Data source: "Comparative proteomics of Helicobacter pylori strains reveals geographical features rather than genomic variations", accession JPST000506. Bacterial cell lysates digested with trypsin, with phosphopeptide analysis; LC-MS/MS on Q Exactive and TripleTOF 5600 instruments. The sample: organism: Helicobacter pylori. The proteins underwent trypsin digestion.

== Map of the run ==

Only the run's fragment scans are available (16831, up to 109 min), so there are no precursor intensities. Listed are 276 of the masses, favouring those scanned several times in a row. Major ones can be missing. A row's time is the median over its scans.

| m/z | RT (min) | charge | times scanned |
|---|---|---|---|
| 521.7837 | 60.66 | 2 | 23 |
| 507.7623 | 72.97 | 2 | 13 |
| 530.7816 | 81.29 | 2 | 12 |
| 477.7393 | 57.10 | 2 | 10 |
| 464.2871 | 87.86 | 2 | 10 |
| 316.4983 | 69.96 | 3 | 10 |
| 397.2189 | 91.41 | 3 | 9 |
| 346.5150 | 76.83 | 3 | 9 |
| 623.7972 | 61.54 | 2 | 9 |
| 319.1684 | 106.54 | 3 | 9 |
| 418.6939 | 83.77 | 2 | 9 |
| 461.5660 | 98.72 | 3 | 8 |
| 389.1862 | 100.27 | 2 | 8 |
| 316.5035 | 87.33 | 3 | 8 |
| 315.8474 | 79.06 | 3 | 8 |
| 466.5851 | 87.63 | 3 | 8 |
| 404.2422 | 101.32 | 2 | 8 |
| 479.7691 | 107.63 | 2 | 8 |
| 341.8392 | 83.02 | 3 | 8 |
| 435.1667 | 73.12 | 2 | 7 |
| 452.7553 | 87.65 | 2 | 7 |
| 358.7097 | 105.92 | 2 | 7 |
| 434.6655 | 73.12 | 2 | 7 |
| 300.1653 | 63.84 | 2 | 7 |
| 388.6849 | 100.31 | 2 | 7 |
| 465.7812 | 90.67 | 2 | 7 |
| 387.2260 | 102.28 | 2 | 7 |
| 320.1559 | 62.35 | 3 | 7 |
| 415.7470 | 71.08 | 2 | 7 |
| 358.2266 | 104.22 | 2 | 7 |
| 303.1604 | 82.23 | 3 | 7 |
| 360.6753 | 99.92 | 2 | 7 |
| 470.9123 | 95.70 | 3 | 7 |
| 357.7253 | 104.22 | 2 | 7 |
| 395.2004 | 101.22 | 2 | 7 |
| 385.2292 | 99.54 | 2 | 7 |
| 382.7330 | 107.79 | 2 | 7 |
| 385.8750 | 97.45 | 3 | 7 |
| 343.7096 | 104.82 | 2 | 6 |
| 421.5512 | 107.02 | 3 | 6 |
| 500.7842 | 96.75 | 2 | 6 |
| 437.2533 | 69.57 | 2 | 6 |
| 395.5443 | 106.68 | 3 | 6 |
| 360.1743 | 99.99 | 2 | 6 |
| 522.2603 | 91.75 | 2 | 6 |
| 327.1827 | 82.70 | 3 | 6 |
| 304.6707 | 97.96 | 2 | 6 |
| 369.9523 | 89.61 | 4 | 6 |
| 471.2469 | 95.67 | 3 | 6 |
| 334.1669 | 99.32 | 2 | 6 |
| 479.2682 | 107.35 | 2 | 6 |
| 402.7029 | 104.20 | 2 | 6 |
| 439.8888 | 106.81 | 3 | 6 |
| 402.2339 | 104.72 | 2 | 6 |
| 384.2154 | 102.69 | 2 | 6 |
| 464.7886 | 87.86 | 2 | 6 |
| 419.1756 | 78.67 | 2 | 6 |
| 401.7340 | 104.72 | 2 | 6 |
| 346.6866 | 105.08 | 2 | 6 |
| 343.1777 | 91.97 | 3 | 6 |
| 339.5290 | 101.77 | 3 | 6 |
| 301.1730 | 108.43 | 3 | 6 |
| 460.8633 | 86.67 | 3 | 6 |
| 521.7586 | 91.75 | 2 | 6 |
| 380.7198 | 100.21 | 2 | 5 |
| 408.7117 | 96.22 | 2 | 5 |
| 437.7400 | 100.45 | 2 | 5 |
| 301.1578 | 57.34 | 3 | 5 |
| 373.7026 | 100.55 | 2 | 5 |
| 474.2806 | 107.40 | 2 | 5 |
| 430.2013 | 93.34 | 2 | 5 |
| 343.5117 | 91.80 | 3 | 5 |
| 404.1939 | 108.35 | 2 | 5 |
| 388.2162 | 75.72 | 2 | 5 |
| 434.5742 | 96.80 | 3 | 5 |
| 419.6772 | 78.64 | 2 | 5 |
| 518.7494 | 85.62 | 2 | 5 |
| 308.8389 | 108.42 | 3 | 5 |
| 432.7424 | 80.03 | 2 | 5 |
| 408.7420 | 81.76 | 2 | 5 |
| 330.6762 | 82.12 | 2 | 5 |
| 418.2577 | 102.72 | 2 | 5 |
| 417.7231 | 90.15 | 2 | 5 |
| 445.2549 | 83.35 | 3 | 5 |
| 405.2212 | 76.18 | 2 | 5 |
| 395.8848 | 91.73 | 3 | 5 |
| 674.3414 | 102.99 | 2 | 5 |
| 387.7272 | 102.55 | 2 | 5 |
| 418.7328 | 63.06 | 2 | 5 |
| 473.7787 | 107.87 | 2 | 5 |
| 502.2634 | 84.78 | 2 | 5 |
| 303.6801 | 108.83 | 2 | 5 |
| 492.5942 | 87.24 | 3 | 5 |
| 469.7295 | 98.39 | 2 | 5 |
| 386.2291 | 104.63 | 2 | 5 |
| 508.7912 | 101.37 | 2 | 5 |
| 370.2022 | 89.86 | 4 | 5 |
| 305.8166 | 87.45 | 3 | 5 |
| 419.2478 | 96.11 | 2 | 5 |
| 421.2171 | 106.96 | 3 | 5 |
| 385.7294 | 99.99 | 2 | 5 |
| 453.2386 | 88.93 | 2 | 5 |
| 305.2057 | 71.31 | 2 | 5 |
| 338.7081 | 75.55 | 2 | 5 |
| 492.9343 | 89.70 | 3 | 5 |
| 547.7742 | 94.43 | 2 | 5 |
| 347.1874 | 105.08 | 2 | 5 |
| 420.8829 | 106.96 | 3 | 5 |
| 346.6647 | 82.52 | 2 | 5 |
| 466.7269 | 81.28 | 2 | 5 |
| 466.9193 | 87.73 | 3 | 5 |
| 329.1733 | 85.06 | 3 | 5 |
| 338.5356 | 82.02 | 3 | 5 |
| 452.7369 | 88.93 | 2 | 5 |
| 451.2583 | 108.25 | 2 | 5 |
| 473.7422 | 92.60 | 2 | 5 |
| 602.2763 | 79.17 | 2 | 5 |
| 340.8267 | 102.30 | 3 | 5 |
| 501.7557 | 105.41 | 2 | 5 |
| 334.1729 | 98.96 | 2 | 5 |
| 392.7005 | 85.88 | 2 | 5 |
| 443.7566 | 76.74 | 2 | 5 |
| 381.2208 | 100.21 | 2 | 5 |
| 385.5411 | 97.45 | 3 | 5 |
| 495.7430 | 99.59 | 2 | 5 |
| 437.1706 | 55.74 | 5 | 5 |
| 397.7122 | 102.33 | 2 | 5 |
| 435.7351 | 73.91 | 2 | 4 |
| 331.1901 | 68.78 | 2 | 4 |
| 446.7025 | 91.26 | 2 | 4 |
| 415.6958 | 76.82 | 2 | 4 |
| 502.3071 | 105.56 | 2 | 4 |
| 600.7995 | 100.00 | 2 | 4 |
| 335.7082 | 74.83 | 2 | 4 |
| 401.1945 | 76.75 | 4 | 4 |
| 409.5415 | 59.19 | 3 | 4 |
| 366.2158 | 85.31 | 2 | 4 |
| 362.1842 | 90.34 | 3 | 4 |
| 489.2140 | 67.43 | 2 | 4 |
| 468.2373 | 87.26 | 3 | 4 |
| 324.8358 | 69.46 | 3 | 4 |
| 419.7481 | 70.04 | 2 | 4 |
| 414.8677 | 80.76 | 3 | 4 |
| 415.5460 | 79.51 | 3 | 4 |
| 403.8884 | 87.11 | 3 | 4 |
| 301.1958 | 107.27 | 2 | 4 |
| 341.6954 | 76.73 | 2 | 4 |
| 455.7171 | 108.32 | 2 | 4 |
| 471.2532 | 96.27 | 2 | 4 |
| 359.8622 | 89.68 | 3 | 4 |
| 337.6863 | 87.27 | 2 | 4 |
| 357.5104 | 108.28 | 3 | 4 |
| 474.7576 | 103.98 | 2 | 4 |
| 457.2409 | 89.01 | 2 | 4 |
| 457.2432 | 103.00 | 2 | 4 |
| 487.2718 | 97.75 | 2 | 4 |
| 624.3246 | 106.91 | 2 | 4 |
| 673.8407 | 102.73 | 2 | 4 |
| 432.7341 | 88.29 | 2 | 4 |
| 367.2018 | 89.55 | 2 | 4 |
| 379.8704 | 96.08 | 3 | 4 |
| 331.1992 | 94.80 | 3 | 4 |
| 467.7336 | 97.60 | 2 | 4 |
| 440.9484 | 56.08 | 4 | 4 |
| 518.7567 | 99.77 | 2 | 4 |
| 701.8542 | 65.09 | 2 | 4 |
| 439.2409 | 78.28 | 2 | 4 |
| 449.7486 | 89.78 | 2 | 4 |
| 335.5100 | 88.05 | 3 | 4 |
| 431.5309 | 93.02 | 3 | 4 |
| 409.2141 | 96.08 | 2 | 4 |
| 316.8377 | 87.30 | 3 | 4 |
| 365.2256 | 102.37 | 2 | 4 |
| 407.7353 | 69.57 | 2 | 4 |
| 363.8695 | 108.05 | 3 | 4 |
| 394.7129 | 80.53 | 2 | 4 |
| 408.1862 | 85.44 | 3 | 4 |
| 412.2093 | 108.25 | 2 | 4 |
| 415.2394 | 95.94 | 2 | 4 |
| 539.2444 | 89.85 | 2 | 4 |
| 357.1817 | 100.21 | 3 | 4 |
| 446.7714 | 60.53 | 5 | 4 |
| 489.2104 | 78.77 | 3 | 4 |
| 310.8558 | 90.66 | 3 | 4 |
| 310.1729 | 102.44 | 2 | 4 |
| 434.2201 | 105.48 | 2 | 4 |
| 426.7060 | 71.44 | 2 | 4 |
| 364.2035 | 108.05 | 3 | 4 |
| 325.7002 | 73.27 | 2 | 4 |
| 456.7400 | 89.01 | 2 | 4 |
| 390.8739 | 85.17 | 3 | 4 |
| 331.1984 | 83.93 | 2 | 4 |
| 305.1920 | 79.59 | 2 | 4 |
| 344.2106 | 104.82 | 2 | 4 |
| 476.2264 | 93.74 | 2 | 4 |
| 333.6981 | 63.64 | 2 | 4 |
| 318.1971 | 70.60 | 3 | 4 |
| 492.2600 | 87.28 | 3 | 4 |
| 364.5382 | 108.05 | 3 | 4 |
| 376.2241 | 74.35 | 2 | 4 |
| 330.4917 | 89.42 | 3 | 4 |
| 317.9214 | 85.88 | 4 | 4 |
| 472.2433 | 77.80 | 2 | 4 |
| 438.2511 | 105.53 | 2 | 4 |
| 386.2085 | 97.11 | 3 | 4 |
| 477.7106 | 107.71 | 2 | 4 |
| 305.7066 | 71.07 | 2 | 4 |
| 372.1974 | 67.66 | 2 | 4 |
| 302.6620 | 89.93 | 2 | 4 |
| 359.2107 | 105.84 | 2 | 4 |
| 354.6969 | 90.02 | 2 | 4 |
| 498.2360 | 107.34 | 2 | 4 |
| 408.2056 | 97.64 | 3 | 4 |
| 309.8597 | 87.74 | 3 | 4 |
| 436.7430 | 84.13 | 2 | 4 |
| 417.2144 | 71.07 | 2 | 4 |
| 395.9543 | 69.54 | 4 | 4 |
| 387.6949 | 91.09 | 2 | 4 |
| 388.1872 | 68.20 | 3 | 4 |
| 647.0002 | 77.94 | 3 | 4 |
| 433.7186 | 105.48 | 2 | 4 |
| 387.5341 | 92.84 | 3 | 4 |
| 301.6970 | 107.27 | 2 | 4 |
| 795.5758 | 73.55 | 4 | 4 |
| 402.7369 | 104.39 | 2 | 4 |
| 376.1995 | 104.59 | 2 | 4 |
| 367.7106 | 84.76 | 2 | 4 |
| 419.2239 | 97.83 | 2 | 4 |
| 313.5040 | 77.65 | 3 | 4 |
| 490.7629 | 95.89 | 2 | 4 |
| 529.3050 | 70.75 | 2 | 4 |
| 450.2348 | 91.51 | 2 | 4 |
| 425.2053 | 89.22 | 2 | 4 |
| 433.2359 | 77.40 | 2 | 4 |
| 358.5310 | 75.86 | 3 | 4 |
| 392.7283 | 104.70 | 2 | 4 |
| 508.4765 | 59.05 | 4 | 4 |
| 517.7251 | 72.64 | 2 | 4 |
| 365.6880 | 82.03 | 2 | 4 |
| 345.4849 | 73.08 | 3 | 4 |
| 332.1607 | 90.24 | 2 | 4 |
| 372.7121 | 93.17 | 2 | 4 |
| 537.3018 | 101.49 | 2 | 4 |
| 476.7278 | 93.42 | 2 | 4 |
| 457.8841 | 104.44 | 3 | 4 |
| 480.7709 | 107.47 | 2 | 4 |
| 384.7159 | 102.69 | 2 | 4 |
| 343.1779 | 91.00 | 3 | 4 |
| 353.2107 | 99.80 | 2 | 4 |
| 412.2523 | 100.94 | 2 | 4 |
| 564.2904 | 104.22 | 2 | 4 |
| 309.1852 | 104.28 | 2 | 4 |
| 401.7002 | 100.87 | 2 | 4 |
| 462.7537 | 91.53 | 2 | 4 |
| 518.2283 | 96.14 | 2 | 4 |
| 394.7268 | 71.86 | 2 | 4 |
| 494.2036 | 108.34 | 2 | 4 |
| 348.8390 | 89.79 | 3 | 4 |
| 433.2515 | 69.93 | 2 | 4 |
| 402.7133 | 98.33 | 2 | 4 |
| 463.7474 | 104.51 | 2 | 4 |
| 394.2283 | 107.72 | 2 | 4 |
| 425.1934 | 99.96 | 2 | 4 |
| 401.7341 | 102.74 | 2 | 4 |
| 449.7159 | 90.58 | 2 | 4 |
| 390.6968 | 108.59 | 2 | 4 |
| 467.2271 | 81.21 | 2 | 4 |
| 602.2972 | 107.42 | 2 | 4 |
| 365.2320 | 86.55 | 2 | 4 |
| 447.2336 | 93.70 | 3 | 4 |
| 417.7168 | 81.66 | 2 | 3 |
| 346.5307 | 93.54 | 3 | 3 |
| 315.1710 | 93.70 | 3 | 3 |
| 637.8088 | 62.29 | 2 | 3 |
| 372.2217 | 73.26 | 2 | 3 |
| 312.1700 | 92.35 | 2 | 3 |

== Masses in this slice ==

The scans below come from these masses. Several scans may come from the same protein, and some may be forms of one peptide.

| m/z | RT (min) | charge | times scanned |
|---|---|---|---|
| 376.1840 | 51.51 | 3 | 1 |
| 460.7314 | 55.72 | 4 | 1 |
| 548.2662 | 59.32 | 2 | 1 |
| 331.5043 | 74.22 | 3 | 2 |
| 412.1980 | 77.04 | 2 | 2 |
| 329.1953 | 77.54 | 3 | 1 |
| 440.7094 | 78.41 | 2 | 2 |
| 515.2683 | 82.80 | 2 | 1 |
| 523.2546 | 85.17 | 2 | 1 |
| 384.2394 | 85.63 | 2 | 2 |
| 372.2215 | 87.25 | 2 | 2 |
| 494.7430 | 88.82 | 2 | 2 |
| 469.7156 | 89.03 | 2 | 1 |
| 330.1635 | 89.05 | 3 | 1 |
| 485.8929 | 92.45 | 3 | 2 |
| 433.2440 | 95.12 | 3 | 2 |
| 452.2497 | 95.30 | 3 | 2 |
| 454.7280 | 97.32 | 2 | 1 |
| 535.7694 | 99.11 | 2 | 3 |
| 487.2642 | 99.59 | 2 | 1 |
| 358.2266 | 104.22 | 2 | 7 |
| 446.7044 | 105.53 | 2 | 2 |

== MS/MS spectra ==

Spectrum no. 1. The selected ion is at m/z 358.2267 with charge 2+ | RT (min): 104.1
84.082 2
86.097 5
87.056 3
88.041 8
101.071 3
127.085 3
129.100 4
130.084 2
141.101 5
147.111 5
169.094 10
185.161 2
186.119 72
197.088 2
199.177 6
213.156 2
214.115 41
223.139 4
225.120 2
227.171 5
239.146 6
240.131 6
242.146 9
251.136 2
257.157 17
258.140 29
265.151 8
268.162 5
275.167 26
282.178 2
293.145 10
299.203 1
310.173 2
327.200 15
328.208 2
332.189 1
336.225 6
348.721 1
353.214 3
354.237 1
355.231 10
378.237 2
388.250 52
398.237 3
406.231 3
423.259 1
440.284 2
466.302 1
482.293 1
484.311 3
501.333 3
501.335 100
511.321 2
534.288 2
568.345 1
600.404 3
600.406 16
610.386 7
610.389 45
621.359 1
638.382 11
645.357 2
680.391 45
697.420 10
Annotated peaks: 147.11: y1 +K; 388.25: y4 +GAI; 501.34: y5 +L; 600.41: y6 +V; 214.12: b2 +NV; 327.20: b3 +L; 568.35: b6 +GAI; 129.10: y1-H2O; 130.08: y1-NH3; 186.12: y4-NH3^2+; 484.31: y5-NH3; 197.09: b2-NH3; 310.17: b3-NH3; 87.06: a1; 299.20: a3; 348.72: prec-H2O^2+; 185.16: int(VL-CO); 213.16: int(VL); 242.15: int(LGA); 355.23: int(LGAI); 86.10: Imm-L/I
Suggested sequence: NVLGAIK selected as M+1
P(correct): 0.85
Protein: L-serine dehydratase (sdaA, P56072)

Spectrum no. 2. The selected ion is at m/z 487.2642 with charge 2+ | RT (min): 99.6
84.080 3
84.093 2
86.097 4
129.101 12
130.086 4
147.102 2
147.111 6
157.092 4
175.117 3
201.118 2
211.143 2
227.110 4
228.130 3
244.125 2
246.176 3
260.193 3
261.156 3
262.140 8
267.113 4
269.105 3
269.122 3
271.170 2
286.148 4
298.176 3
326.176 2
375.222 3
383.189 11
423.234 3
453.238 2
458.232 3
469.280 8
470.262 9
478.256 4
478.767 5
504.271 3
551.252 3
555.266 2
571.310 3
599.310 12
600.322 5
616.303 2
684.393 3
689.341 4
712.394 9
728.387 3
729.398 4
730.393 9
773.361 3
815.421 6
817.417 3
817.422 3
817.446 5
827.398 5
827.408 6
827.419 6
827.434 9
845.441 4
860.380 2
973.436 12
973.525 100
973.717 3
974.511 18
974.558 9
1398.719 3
Annotated peaks: 147.11: y1 +K; 262.14: y2 +D; 375.22: y3 +I; 504.27: y4 +E; 286.15: b2 +ER; 470.26: b4 +AI; 599.31: b5 +E; 712.39: b6 +I; 827.42: b7 +D; 129.10: y1-H2O; 130.09: y1-NH3; 244.13: y2-H2O; 600.32: y5-NH3; 269.12: b2-NH3; 453.24: b4-NH3; 478.26: prec-H2O^2+; 973.53: prec; 84.08: Imm-K-NH3; 86.10: Imm-L/I
Suggested sequence: ERAIEIDK
P(correct): 0.85
Protein: a variant or close relative of Fibronectin-binding domain-containing protein (HGK51_07470, A0ABD7CF26)

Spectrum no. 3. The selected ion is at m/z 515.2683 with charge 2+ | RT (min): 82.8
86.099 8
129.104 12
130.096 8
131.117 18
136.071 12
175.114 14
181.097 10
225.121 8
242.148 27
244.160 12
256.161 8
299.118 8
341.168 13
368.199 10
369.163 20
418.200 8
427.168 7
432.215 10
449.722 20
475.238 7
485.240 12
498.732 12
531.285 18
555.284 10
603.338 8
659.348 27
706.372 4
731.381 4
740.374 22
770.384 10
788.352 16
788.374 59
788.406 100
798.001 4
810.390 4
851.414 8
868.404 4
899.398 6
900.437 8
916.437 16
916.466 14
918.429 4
Annotated peaks: 175.11: y1 +R; 432.22: y3 +QE; 531.29: y4 +V; 659.35: y5 +Q; 788.37: y6 +E; 916.44: y7 +Q; 242.15: b2 +IQ; 770.38: y6-H2O; 899.40: y7-NH3; 449.72: y7-H2O^2+; 225.12: b2-NH3
Suggested sequence: IQEQVQER
P(correct): 0.95
Protein: Arginine decarboxylase (AM496_03255, A0ABD4B6K2)

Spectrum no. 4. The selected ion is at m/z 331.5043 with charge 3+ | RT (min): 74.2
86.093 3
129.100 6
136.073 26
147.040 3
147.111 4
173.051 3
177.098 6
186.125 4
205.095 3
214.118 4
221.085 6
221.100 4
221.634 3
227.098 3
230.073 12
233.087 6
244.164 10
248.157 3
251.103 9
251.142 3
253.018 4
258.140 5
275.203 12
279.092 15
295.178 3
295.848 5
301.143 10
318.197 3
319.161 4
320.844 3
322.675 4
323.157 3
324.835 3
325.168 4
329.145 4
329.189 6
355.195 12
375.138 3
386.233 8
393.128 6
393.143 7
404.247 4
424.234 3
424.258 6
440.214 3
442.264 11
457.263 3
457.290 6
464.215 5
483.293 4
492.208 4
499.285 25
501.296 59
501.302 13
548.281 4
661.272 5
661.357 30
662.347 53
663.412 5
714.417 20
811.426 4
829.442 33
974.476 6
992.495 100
Annotated peaks: 147.11: y1 +K; 275.20: y2 +K; 404.25: y3 +E; 501.30: y4 +P; 714.42: y7 +GGV; 829.44: y8 +D; 279.09: b2 +YD; 393.14: b4 +GG; 492.21: b5 +V; 386.23: y3-H2O; 483.29: y4-H2O; 811.43: y8-H2O; 251.10: a2; 464.22: a5; 214.12: int(GGV); 329.15: int(DGGV); 355.20: int(PEK); 136.07: Imm-Y
Suggested sequence: YDGGVPEKK
P(correct): 0.99
Protein: Methyl-accepting chemotaxis protein TlpB (tlpB, A0AAE7AND4)

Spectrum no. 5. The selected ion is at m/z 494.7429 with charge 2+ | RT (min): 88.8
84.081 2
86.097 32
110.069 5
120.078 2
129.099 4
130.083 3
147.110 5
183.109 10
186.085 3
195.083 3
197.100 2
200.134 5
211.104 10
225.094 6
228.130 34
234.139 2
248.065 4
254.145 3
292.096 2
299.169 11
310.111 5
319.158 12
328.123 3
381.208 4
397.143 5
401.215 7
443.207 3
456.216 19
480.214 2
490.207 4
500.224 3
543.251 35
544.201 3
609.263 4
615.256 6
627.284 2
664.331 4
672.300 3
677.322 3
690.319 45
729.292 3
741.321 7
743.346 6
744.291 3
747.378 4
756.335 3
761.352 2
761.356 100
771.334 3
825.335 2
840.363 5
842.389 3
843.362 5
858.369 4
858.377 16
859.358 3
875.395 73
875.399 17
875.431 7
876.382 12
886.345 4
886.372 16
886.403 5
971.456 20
Annotated peaks: 319.16: y3 +GDK; 456.22: y4 +H; 543.25: y5 +S; 690.32: y6 +F; 761.36: y7 +A; 875.40: y8 +N; 228.13: b2 +IN; 299.17: b3 +A; 842.39: b8; 672.30: y6-H2O; 743.35: y7-H2O; 858.38: y8-NH3; 211.10: b2-NH3; 186.09: int(NA); 310.11: int(HGD); 397.14: int(SHGD); 84.08: Imm-K-NH3; 86.10: Imm-L/I; 110.07: Imm-H; 120.08: Imm-F
Suggested sequence: INAFSHGDK
P(correct): 0.99
Protein: Methyl-accepting chemotaxis protein TlpB (tlpB, A0AAE7AND4)

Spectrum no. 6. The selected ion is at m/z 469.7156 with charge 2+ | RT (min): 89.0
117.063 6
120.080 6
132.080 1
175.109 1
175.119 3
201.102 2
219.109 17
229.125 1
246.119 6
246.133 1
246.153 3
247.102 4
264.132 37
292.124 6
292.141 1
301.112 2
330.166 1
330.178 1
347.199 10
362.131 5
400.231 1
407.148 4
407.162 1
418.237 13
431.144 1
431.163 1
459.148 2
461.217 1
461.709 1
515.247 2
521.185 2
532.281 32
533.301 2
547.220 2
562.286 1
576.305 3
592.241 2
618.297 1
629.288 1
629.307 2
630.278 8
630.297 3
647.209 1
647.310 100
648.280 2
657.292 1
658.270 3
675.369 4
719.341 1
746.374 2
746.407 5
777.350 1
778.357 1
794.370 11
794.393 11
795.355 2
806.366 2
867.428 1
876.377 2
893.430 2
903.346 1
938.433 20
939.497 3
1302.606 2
Annotated peaks: 175.12: y1 +R; 246.15: y2 +A; 347.20: y3 +T; 418.24: y4 +A; 532.28: y5 +N; 647.31: y6 +D; 794.37: y7 +F; 292.12: b2 +[+57.0215]-SF; 407.16: b3 +D; 521.19: b4 +N; 592.24: b5 +A; 229.13: y2-NH3; 330.18: y3-NH3; 400.23: y4-H2O; 515.25: y5-NH3; 629.31: y6-H2O; 630.28: y6-NH3; 777.35: y7-NH3; 117.06: a1; 264.13: a2; 301.11: int(DNA); 120.08: Imm-F; 778.36: y7-NH3 13C
Suggested sequence: [+57.0215]-SFDNATAR
P(correct): 0.85
Protein: a variant or close relative of Methyl-accepting chemotaxis protein TlpB (tlpB, A0AAE7AND4)

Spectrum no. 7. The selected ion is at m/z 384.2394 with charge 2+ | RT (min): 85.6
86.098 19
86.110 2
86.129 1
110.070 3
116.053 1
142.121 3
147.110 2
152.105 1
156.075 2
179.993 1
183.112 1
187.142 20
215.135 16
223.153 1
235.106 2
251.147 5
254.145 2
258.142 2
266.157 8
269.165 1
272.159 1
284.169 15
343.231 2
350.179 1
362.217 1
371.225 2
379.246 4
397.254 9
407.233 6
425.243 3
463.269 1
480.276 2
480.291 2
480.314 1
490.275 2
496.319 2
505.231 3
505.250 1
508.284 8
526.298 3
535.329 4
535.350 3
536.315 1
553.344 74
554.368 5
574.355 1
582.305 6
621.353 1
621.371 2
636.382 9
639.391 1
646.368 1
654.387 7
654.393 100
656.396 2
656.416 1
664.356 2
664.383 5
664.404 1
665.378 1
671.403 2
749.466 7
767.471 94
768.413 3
Annotated peaks: 147.11: y1 +K; 284.17: y2 +H; 397.25: y3 +L; 496.32: y4 +V; 553.34: y5 +G; 654.39: y6 +T; 215.14: b2 +IT; 272.16: b3 +G; 371.23: b4 +V; 621.37: b6 +LH; 266.16: y2-H2O; 379.25: y3-H2O; 536.32: y5-NH3; 636.38: y6-H2O; 254.15: b3-H2O; 187.14: a2; 343.23: a4; 767.47: prec; 223.15: int(LH-CO); 251.15: int(LH); 258.14: int(TGV); 86.10: Imm-L/I; 110.07: Imm-H
Suggested sequence: ITGVLHK
P(correct): 0.99
Protein: Protein RecA (recA, P42445)

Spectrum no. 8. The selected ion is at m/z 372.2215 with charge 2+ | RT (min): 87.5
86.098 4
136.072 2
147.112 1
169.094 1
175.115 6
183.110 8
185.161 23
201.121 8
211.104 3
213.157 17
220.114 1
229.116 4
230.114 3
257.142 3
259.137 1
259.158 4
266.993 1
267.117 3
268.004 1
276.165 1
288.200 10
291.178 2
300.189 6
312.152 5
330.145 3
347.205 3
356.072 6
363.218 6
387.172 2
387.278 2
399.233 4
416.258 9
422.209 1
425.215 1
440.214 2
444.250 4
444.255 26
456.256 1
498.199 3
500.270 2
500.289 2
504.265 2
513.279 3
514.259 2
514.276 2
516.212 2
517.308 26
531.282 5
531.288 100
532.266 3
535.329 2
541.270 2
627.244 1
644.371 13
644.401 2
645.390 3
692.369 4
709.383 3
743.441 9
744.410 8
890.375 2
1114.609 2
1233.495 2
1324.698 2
Annotated peaks: 276.17: y2 +TR; 347.21: y3 +A; 444.26: y4 +P; 531.29: y5 +S; 644.37: y6 +L; 213.16: b2 +VL; 300.19: b3 +S; 259.14: y2-NH3; 513.28: y5-H2O; 514.26: y5-NH3; 257.14: y5-H2O^2+; 185.16: a2; 363.22: prec-H2O^2+; 743.44: prec; 201.12: int(LS); 86.10: Imm-L/I
Suggested sequence: VLSPATR
P(correct): 0.99
Protein: Cag pathogenicity island protein Cagb (cagb, D3XNT2)

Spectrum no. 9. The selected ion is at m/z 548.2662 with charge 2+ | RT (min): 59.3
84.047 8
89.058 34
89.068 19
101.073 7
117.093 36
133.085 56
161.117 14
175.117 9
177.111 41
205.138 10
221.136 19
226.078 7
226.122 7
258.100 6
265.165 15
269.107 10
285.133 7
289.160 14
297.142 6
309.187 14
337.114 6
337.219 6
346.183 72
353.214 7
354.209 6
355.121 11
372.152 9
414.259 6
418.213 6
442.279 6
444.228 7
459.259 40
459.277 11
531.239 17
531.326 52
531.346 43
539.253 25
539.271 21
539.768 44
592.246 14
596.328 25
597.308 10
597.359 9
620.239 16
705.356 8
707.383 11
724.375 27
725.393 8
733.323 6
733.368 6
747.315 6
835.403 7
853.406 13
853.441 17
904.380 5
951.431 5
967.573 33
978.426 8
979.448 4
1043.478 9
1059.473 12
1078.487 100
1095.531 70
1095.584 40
Annotated peaks: 175.12: y1 +R; 289.16: y2 +N; 346.18: y3 +G; 459.26: y4 +I; 596.33: y5 +H; 724.38: y6 +Q; 853.44: y7 +E; 372.15: b3 +QNE; 835.40: y7-H2O; 418.21: y7-H2O^2+; 355.12: b3-NH3; 620.24: b5-NH3; 733.32: b6-NH3; 904.38: b8-NH3; 539.27: prec-H2O^2+; 1095.53: prec
Suggested sequence: QNEQHIGNR
P(correct): 0.99
Protein: Protein RecA (recA, P42445)

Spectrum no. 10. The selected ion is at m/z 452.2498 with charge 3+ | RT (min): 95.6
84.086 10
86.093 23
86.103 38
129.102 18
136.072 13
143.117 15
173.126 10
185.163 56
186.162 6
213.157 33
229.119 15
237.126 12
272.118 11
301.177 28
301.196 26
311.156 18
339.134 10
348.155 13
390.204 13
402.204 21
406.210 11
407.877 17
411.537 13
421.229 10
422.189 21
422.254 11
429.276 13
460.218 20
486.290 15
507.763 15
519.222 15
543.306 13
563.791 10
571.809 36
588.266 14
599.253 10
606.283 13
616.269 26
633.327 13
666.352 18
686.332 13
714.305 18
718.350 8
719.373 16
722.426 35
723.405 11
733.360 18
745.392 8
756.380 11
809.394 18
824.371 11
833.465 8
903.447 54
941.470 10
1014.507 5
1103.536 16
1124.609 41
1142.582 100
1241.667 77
Annotated peaks: no assignments
Suggested sequence: no confident match

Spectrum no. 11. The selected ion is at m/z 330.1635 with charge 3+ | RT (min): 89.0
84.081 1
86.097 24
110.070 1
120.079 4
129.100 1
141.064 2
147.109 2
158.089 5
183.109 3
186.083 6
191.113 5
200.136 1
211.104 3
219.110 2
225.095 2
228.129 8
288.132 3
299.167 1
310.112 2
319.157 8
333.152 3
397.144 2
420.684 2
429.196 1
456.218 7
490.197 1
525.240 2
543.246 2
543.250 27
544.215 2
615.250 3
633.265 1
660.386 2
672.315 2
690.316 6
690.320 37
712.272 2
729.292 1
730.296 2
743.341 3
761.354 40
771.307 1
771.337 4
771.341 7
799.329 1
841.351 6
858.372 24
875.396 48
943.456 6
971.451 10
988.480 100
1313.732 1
The same neutral mass as scan 5, at another charge and at about the same time. Recurring here: scan 5's b3, y3, y4, y5, y6, y7 and y8.
Annotated peaks: 319.16: y3 +GDK; 456.22: y4 +H; 543.25: y5 +S; 690.32: y6 +F; 761.35: y7 +A; 875.40: y8 +N; 299.17: b3 +INA; 129.10: y1-H2O; 525.24: y5-H2O; 743.34: y7-H2O; 858.37: y8-NH3; 429.20: y8-H2O^2+; 211.10: b2-NH3; 200.14: a2; 988.48: prec; 219.11: int(AF); 310.11: int(HGD); 333.15: int(NAF); 397.14: int(SHGD); 84.08: Imm-K-NH3; 86.10: Imm-L/I; 110.07: Imm-H; 120.08: Imm-F
Suggested sequence: INAFSHGDK
P(correct): 0.99
Protein: Methyl-accepting chemotaxis protein TlpB (tlpB, A0AAE7AND4)

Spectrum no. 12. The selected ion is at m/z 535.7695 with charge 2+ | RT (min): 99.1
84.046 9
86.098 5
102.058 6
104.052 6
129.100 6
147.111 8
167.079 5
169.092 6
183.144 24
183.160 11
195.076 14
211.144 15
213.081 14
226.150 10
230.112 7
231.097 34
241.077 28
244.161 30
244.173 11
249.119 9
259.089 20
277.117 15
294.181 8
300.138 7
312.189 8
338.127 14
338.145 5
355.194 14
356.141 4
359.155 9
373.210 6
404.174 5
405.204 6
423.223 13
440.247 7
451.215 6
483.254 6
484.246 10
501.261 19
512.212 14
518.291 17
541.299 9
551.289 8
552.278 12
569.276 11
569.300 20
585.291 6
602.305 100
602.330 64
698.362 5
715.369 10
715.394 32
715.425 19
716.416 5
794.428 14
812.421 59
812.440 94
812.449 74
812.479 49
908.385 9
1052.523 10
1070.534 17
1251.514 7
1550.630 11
Annotated peaks: 147.11: y1 +K; 244.16: y2 +P; 373.21: y3 +E; 501.26: y4 +Q; 602.31: y5 +T; 715.39: y6 +I; 812.45: y7 +P; 259.09: b2 +EE; 356.14: b3 +P; 129.10: y1-H2O; 226.15: y2-H2O; 355.19: y3-H2O; 483.25: y4-H2O; 484.25: y4-NH3; 585.29: y5-NH3; 698.36: y6-NH3; 794.43: y7-H2O; 241.08: b2-H2O; 338.13: b3-H2O; 451.22: b4-H2O; 231.10: a2; 312.19: int(PIT); 359.16: int(TQE); 440.25: int(PITQ); 86.10: Imm-L/I
Suggested sequence: EEPITQEPK
P(correct): 0.99
Protein: Uncharacterized protein (B0X41_04690, A0AB36KD79)

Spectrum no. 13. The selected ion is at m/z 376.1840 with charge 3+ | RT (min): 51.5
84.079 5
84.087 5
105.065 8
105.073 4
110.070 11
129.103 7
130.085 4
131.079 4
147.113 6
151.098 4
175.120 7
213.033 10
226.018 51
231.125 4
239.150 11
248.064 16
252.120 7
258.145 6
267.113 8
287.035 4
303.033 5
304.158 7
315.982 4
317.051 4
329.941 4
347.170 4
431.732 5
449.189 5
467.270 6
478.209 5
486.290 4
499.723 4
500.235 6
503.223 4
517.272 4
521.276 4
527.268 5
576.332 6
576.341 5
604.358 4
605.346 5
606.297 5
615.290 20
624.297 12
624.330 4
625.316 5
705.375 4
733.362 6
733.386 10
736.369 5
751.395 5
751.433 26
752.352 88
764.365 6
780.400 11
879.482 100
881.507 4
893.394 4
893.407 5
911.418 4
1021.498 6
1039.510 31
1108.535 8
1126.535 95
Annotated peaks: 147.11: y1 +K; 780.40: y7; 879.48: y8 +V; 1039.51: y9 +C[+57.0215]; 252.12: b4^2+; 129.10: y1-H2O; 130.09: y1-NH3; 258.15: y2-H2O; 606.30: y6-H2O; 431.73: y8-NH3^2+; 1021.50: y9-H2O; 84.08: Imm-K-NH3; 110.07: Imm-H
Suggested sequence: SC[+57.0215]VRPGGHEK
P(correct): 0.95
Protein: Nitrogen fixation protein NifU (C2842_01155, A0AAC8MZG5)

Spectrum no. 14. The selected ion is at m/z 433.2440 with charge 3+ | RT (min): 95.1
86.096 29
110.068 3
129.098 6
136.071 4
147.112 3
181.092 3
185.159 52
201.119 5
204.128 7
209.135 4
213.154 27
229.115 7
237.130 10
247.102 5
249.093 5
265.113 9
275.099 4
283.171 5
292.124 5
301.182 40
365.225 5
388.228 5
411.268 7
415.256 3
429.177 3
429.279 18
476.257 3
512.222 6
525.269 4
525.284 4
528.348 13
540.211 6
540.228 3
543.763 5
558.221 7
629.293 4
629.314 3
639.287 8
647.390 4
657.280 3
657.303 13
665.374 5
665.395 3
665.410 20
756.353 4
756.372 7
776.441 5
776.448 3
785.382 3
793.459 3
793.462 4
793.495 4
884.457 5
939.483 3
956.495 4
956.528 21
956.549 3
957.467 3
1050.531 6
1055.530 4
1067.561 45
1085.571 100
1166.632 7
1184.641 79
Annotated peaks: 147.11: y1 +K; 301.18: y3 +PG; 429.28: y4 +K; 528.35: y5 +V; 665.41: y6 +H; 793.46: y7 +Q; 956.53: y8 +Y; 1085.57: y9 +E; 1184.64: y10 +V; 411.27: y4-H2O; 776.44: y7-NH3; 1067.56: y9-H2O; 1166.63: y10-H2O; 365.23: int(HVK); 86.10: Imm-L/I
Suggested sequence: IVEYQHVKPGK
P(correct): 0.99
Protein: Elongation factor P (efp, P56004)

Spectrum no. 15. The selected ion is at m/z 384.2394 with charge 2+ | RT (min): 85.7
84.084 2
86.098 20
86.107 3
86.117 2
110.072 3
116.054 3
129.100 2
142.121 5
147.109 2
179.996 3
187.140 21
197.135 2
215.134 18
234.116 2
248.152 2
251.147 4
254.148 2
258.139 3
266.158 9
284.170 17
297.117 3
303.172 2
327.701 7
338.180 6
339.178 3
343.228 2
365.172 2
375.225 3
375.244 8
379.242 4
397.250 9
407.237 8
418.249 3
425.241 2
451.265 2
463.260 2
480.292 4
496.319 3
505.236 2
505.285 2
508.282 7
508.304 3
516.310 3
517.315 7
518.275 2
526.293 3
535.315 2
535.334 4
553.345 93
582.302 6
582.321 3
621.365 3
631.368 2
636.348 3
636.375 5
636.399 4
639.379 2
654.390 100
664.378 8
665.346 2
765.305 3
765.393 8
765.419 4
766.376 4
Same precursor as scan 7 and at about the same time. The peaks in common include scan 7's b2, b6, y2, y3, y4, y5 and y6.
Annotated peaks: 284.17: y2 +HK; 397.25: y3 +L; 496.32: y4 +V; 553.35: y5 +G; 654.39: y6 +T; 327.70: y6^2+; 215.13: b2 +IT; 621.37: b6; 129.10: y1-H2O; 266.16: y2-H2O; 379.24: y3-H2O; 636.38: y6-H2O; 254.15: b3-H2O; 187.14: a2; 375.24: prec-H2O^2+; 251.15: int(LH); 407.24: int(GVLH); 86.10: Imm-L/I; 110.07: Imm-H
Suggested sequence: ITGVLHK
P(correct): 0.99
Protein: Protein RecA (recA, P42445)

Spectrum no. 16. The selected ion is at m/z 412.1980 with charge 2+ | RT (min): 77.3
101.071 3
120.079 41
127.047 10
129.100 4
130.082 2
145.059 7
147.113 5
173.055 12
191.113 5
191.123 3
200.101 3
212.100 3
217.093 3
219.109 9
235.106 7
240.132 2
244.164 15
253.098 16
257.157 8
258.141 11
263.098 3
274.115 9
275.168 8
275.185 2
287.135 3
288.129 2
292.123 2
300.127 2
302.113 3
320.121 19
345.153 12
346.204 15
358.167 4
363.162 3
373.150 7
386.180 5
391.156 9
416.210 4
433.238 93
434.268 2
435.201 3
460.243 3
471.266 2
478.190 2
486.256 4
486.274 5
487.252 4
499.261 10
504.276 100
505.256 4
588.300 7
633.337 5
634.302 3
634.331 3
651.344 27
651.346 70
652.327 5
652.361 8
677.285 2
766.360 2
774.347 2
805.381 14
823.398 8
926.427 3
Annotated peaks: 147.11: y1 +K; 275.17: y2 +Q; 346.20: y3 +A; 433.24: y4 +S; 504.28: y5 +A; 651.35: y6 +F; 766.36: y7 +D; 173.06: b2 +GD; 320.12: b3 +F; 391.16: b4 +A; 478.19: b5 +S; 677.29: b7 +AQ; 257.16: y2-H2O; 258.14: y2-NH3; 416.21: y4-NH3; 486.27: y5-H2O; 487.25: y5-NH3; 633.34: y6-H2O; 634.33: y6-NH3; 302.11: b3-H2O; 373.15: b4-H2O; 145.06: a2; 292.12: a3; 363.16: a4; 200.10: int(AQ); 287.14: int(SAQ); 358.17: int(ASAQ); 101.07: Imm-Q; 120.08: Imm-F
Suggested sequence: GDFASAQK
P(correct): 0.99
Protein: a variant or close relative of ATP-dependent nuclease subunit B (HK440_02265, A0AAE7DTI2)

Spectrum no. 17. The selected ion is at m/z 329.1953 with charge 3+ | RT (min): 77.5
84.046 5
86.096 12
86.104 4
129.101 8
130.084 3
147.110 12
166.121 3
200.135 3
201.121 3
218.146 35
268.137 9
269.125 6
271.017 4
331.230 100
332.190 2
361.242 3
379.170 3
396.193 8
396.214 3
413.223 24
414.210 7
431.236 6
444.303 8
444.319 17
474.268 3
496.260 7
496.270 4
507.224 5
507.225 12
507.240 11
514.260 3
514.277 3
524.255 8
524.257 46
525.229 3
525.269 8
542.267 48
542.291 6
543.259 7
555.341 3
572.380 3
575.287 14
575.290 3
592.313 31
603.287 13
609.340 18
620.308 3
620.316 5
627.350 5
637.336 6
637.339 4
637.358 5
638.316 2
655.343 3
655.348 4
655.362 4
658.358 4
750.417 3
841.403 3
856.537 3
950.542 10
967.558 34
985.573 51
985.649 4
Annotated peaks: 218.15: y2 +AK; 331.23: y3 +L; 166.12: y3^2+; 444.32: y4 +I; 572.38: y5 +Q; 856.54: y7 +RQ; 414.21: b3 +ERQ; 542.27: b4 +Q; 655.35: b5 +I; 129.10: y1-H2O; 201.12: y2-NH3; 555.34: y5-NH3; 268.14: b2-H2O; 269.13: b2-NH3; 396.19: b3-H2O; 524.26: b4-H2O; 637.34: b5-H2O; 638.32: b5-NH3; 750.42: b6-H2O; 514.28: a4; 985.57: prec; 413.22: int(RQQ); 86.10: Imm-L/I
Suggested sequence: ERQQILAK
P(correct): 0.99
Protein: ATP-dependent nuclease subunit B (HK440_02265, A0AAE7DTI2)

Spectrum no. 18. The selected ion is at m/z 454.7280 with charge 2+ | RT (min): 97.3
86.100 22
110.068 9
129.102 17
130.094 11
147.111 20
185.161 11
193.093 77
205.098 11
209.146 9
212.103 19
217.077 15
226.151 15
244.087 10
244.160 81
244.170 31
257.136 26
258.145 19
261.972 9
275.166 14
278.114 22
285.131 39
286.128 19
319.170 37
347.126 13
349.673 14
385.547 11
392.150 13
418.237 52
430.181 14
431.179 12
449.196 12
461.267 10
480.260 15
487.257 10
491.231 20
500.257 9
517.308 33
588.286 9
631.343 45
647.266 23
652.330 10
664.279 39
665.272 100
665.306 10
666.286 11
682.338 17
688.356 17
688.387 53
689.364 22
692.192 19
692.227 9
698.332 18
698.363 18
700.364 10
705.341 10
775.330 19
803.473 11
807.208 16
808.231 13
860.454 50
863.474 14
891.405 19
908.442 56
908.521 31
Annotated peaks: 319.17: y3 +GSR; 418.24: y4 +V; 517.31: y5 +V; 631.34: y6 +N; 688.39: y7 +G; 278.11: b2 +[+57.0215]-YG; 392.15: b3 +N; 491.23: b4 +V
Suggested sequence: [+57.0215]-YGNVVGSR
P(correct): 0.85
Protein: UDP-N-acetylglucosamine 4,6-dehydratase (inverting) (pseB, O25511)

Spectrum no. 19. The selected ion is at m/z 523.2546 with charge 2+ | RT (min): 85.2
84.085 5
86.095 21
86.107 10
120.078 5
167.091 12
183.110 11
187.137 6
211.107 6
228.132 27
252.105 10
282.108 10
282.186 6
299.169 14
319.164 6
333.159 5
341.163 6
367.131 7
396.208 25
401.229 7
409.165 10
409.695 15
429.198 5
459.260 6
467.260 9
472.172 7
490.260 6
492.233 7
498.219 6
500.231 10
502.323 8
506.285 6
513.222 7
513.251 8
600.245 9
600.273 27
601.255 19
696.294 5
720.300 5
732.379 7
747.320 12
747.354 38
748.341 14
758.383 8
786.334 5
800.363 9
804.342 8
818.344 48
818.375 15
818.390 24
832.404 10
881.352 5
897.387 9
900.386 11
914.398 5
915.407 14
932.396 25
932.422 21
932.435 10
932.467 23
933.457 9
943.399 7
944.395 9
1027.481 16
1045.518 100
Against scan 5, this peptide measures about 57.02 Da heavier. Recurring here: that scan's b2, b3 and y3. Shifted by that mass: that scan's y4 to 513.25, y5 to 600.27, y6 to 747.35, y7 to 818.38, y8 to 932.42.
Annotated peaks: 319.16: y3 +GDK; 513.25: y4 +H[+57.0215]; 600.27: y5 +S; 747.35: y6 +F; 818.38: y7 +A; 409.70: y7^2+; 932.42: y8 +N; 228.13: b2 +IN; 299.17: b3 +A; 800.36: y7-H2O; 914.40: y8-H2O; 915.41: y8-NH3; 211.11: b2-NH3; 86.10: Imm-L/I
Suggested sequence: INAFSH[+57.0215]GDK
P(correct): 0.65
Runners-up: INAFSHGD[+57.0215]K 0.05
Positional isomers that this scan does not fully resolve.
Protein: Methyl-accepting chemotaxis protein TlpB (tlpB, A0AAE7AND4), if the peptide is right

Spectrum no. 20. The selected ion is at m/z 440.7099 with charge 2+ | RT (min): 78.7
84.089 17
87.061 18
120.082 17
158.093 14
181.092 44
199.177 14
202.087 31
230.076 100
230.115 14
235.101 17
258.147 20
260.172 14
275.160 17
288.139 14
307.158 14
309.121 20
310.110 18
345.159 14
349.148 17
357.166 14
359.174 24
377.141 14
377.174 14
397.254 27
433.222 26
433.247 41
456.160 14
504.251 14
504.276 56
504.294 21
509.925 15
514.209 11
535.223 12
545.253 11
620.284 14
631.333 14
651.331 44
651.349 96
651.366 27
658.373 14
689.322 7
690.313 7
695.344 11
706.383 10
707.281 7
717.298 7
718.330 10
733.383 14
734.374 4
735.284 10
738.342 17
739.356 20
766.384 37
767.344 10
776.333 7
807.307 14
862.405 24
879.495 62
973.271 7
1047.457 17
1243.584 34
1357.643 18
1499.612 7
Compared with scan 16, this peptide measures about 57.02 Da heavier. Shared peaks include scan 16's y4, y5 and y6. Moved by the same mass: scan 16's b2 to 230.08, b3 to 377.14, b5 to 535.22.
Annotated peaks: 433.25: y4; 504.28: y5 +A; 651.35: y6 +F; 766.38: y7 +D; 230.08: b2 +[+57.0215]-GD; 377.14: b3 +F; 535.22: b5 +AS; 258.15: y2-NH3; 717.30: b7-NH3; 349.15: a3; 230.12: int(ASA); 120.08: Imm-F
Suggested sequence: [+57.0215]-GDFASAQK
P(correct): 0.85
Runners-up: GD[+57.0215]FASAQK 0.05
Positional isomers that this scan does not fully resolve.
Protein: a variant or close relative of ATP-dependent nuclease subunit B (HK440_02265, A0AAE7DTI2)

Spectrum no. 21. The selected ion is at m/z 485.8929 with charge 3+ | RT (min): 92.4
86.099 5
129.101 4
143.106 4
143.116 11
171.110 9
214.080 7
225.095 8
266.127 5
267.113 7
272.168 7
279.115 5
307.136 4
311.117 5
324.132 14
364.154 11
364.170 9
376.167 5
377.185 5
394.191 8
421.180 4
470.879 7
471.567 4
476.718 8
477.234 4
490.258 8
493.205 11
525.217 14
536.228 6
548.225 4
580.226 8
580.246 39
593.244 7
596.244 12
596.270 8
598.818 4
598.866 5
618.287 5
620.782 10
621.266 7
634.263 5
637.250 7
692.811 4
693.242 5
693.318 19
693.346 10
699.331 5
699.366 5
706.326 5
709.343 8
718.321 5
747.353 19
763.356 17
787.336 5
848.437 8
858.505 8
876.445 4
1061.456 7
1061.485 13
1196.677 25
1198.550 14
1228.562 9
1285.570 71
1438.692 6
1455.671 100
Annotated peaks: no assignments
Suggested sequence: unassigned

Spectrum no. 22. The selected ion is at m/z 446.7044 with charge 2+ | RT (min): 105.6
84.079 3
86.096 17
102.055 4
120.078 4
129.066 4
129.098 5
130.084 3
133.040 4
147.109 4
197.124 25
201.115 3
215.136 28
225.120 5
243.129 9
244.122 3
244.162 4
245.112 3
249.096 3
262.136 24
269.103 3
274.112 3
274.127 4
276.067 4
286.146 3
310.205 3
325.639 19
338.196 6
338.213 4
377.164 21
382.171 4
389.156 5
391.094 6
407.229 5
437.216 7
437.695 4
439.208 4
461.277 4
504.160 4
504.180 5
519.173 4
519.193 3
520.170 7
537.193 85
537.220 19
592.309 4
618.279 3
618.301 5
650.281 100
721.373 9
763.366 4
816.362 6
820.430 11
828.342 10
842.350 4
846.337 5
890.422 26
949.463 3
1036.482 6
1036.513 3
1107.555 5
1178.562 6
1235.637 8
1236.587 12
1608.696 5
Annotated peaks: 262.14: y2 +DK; 377.16: y3 +D; 537.19: y4 +C[+57.0215]; 269.10: y4^2+; 650.28: y5 +L; 325.64: y5^2+; 763.37: y6 +I; 243.13: b2 +EI; 130.08: y1-NH3; 245.11: y2-NH3; 519.19: y4-H2O; 520.17: y4-NH3; 225.12: b2-H2O; 338.21: b3-H2O; 102.06: a1; 215.14: a2; 437.70: prec-H2O^2+; 84.08: Imm-K-NH3; 86.10: Imm-L/I
Suggested sequence: EILC[+57.0215]DDK
P(correct): 0.99
Protein: Cag pathogenicity island protein (HP0545, Q75X70)

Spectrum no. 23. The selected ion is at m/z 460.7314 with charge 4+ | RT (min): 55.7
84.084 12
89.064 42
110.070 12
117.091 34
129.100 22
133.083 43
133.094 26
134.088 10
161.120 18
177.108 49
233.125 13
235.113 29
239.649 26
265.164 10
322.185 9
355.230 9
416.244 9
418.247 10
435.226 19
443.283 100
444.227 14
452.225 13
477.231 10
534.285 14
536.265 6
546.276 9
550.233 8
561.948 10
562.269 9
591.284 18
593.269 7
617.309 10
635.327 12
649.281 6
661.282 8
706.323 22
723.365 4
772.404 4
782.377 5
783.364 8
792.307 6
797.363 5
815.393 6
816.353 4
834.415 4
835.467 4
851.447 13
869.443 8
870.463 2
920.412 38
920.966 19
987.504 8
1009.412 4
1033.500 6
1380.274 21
Annotated peaks: 534.29: y5; 635.33: y6 +T; 772.40: y7 +H; 869.44: y8 +P; 435.23: y8^2+; 561.95: y14^3+; 591.28: b4; 706.32: b5 +D; 834.42: b6 +K; 536.27: b13^3+; 851.45: y8-H2O; 477.23: b7-H2O^2+; 129.10: a1; 110.07: Imm-H
Suggested sequence: [+57.0215]-VYRDDKHPHTAQTSK
P(correct): 0.60
Runners-up: VYRD[+57.0215]DKHPHTAQTSK 0.10; VYRDD[+57.0215]KHPHTAQTSK 0.05
Positional isomers that this scan does not fully resolve.
Protein: Large ribosomal subunit protein uL13 (rplM, P56038), if the peptide is right

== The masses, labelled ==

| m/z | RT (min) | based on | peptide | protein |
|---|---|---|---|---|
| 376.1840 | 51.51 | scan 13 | SC[+57.0215]VRPGGHEK | Nitrogen fixation protein NifU (A0AAC8MZG5) |
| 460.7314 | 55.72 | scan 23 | [+57.0215]-VYRDDKHPHTAQTSK (uncertain) | rplM, if the peptide is right |
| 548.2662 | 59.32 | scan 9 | QNEQHIGNR | recA |
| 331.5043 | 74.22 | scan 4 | YDGGVPEKK | tlpB |
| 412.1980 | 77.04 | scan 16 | GDFASAQK | a variant or close relative of ATP-dependent nuclease subunit B (A0AAE7DTI2) |
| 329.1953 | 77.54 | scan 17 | ERQQILAK | ATP-dependent nuclease subunit B (A0AAE7DTI2) |
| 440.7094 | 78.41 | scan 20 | [+57.0215]-GDFASAQK (site uncertain) | a variant or close relative of ATP-dependent nuclease subunit B (A0AAE7DTI2) |
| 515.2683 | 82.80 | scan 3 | IQEQVQER | Arginine decarboxylase (A0ABD4B6K2) |
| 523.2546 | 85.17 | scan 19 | INAFSH[+57.0215]GDK (uncertain) | tlpB, if the peptide is right |
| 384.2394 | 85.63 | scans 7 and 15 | ITGVLHK | recA |
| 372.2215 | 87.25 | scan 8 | VLSPATR | cagb |
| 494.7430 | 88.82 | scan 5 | INAFSHGDK | tlpB |
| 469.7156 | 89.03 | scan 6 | [+57.0215]-SFDNATAR | a variant or close relative of tlpB |
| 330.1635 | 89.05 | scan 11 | INAFSHGDK | tlpB |
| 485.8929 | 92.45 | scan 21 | unlabelled | - |
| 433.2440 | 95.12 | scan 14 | IVEYQHVKPGK | efp |
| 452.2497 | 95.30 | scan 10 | unlabelled | - |
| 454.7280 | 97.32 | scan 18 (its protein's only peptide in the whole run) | [+57.0215]-YGNVVGSR | pseB (rests on one peptide) |
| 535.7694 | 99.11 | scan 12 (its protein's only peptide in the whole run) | EEPITQEPK | Uncharacterized protein (A0AB36KD79) (rests on one peptide) |
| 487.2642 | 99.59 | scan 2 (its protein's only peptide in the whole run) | ERAIEIDK | a variant or close relative of Fibronectin-binding domain-containing protein (A0ABD7CF26) (rests on one peptide) |
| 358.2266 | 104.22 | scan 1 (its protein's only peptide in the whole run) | NVLGAIK selected as M+1 | sdaA (rests on one peptide) |
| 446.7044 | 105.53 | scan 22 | EILC[+57.0215]DDK | Cag pathogenicity island protein (Q75X70) |

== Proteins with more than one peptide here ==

- Scans 4, 5, 6 and 11: 3 peptides of Methyl-accepting chemotaxis protein TlpB (tlpB, A0AAE7AND4) or of its close relatives. Scan 19 may belong here too.
- Scans 7, 9 and 15: 2 peptides of Protein RecA (recA, P42445). These scans cover residues 179-185 and 235-243 of its 347 residues.
- Scans 16, 17 and 20: 2 peptides of ATP-dependent nuclease subunit B (HK440_02265, A0AAE7DTI2) or of its close relatives.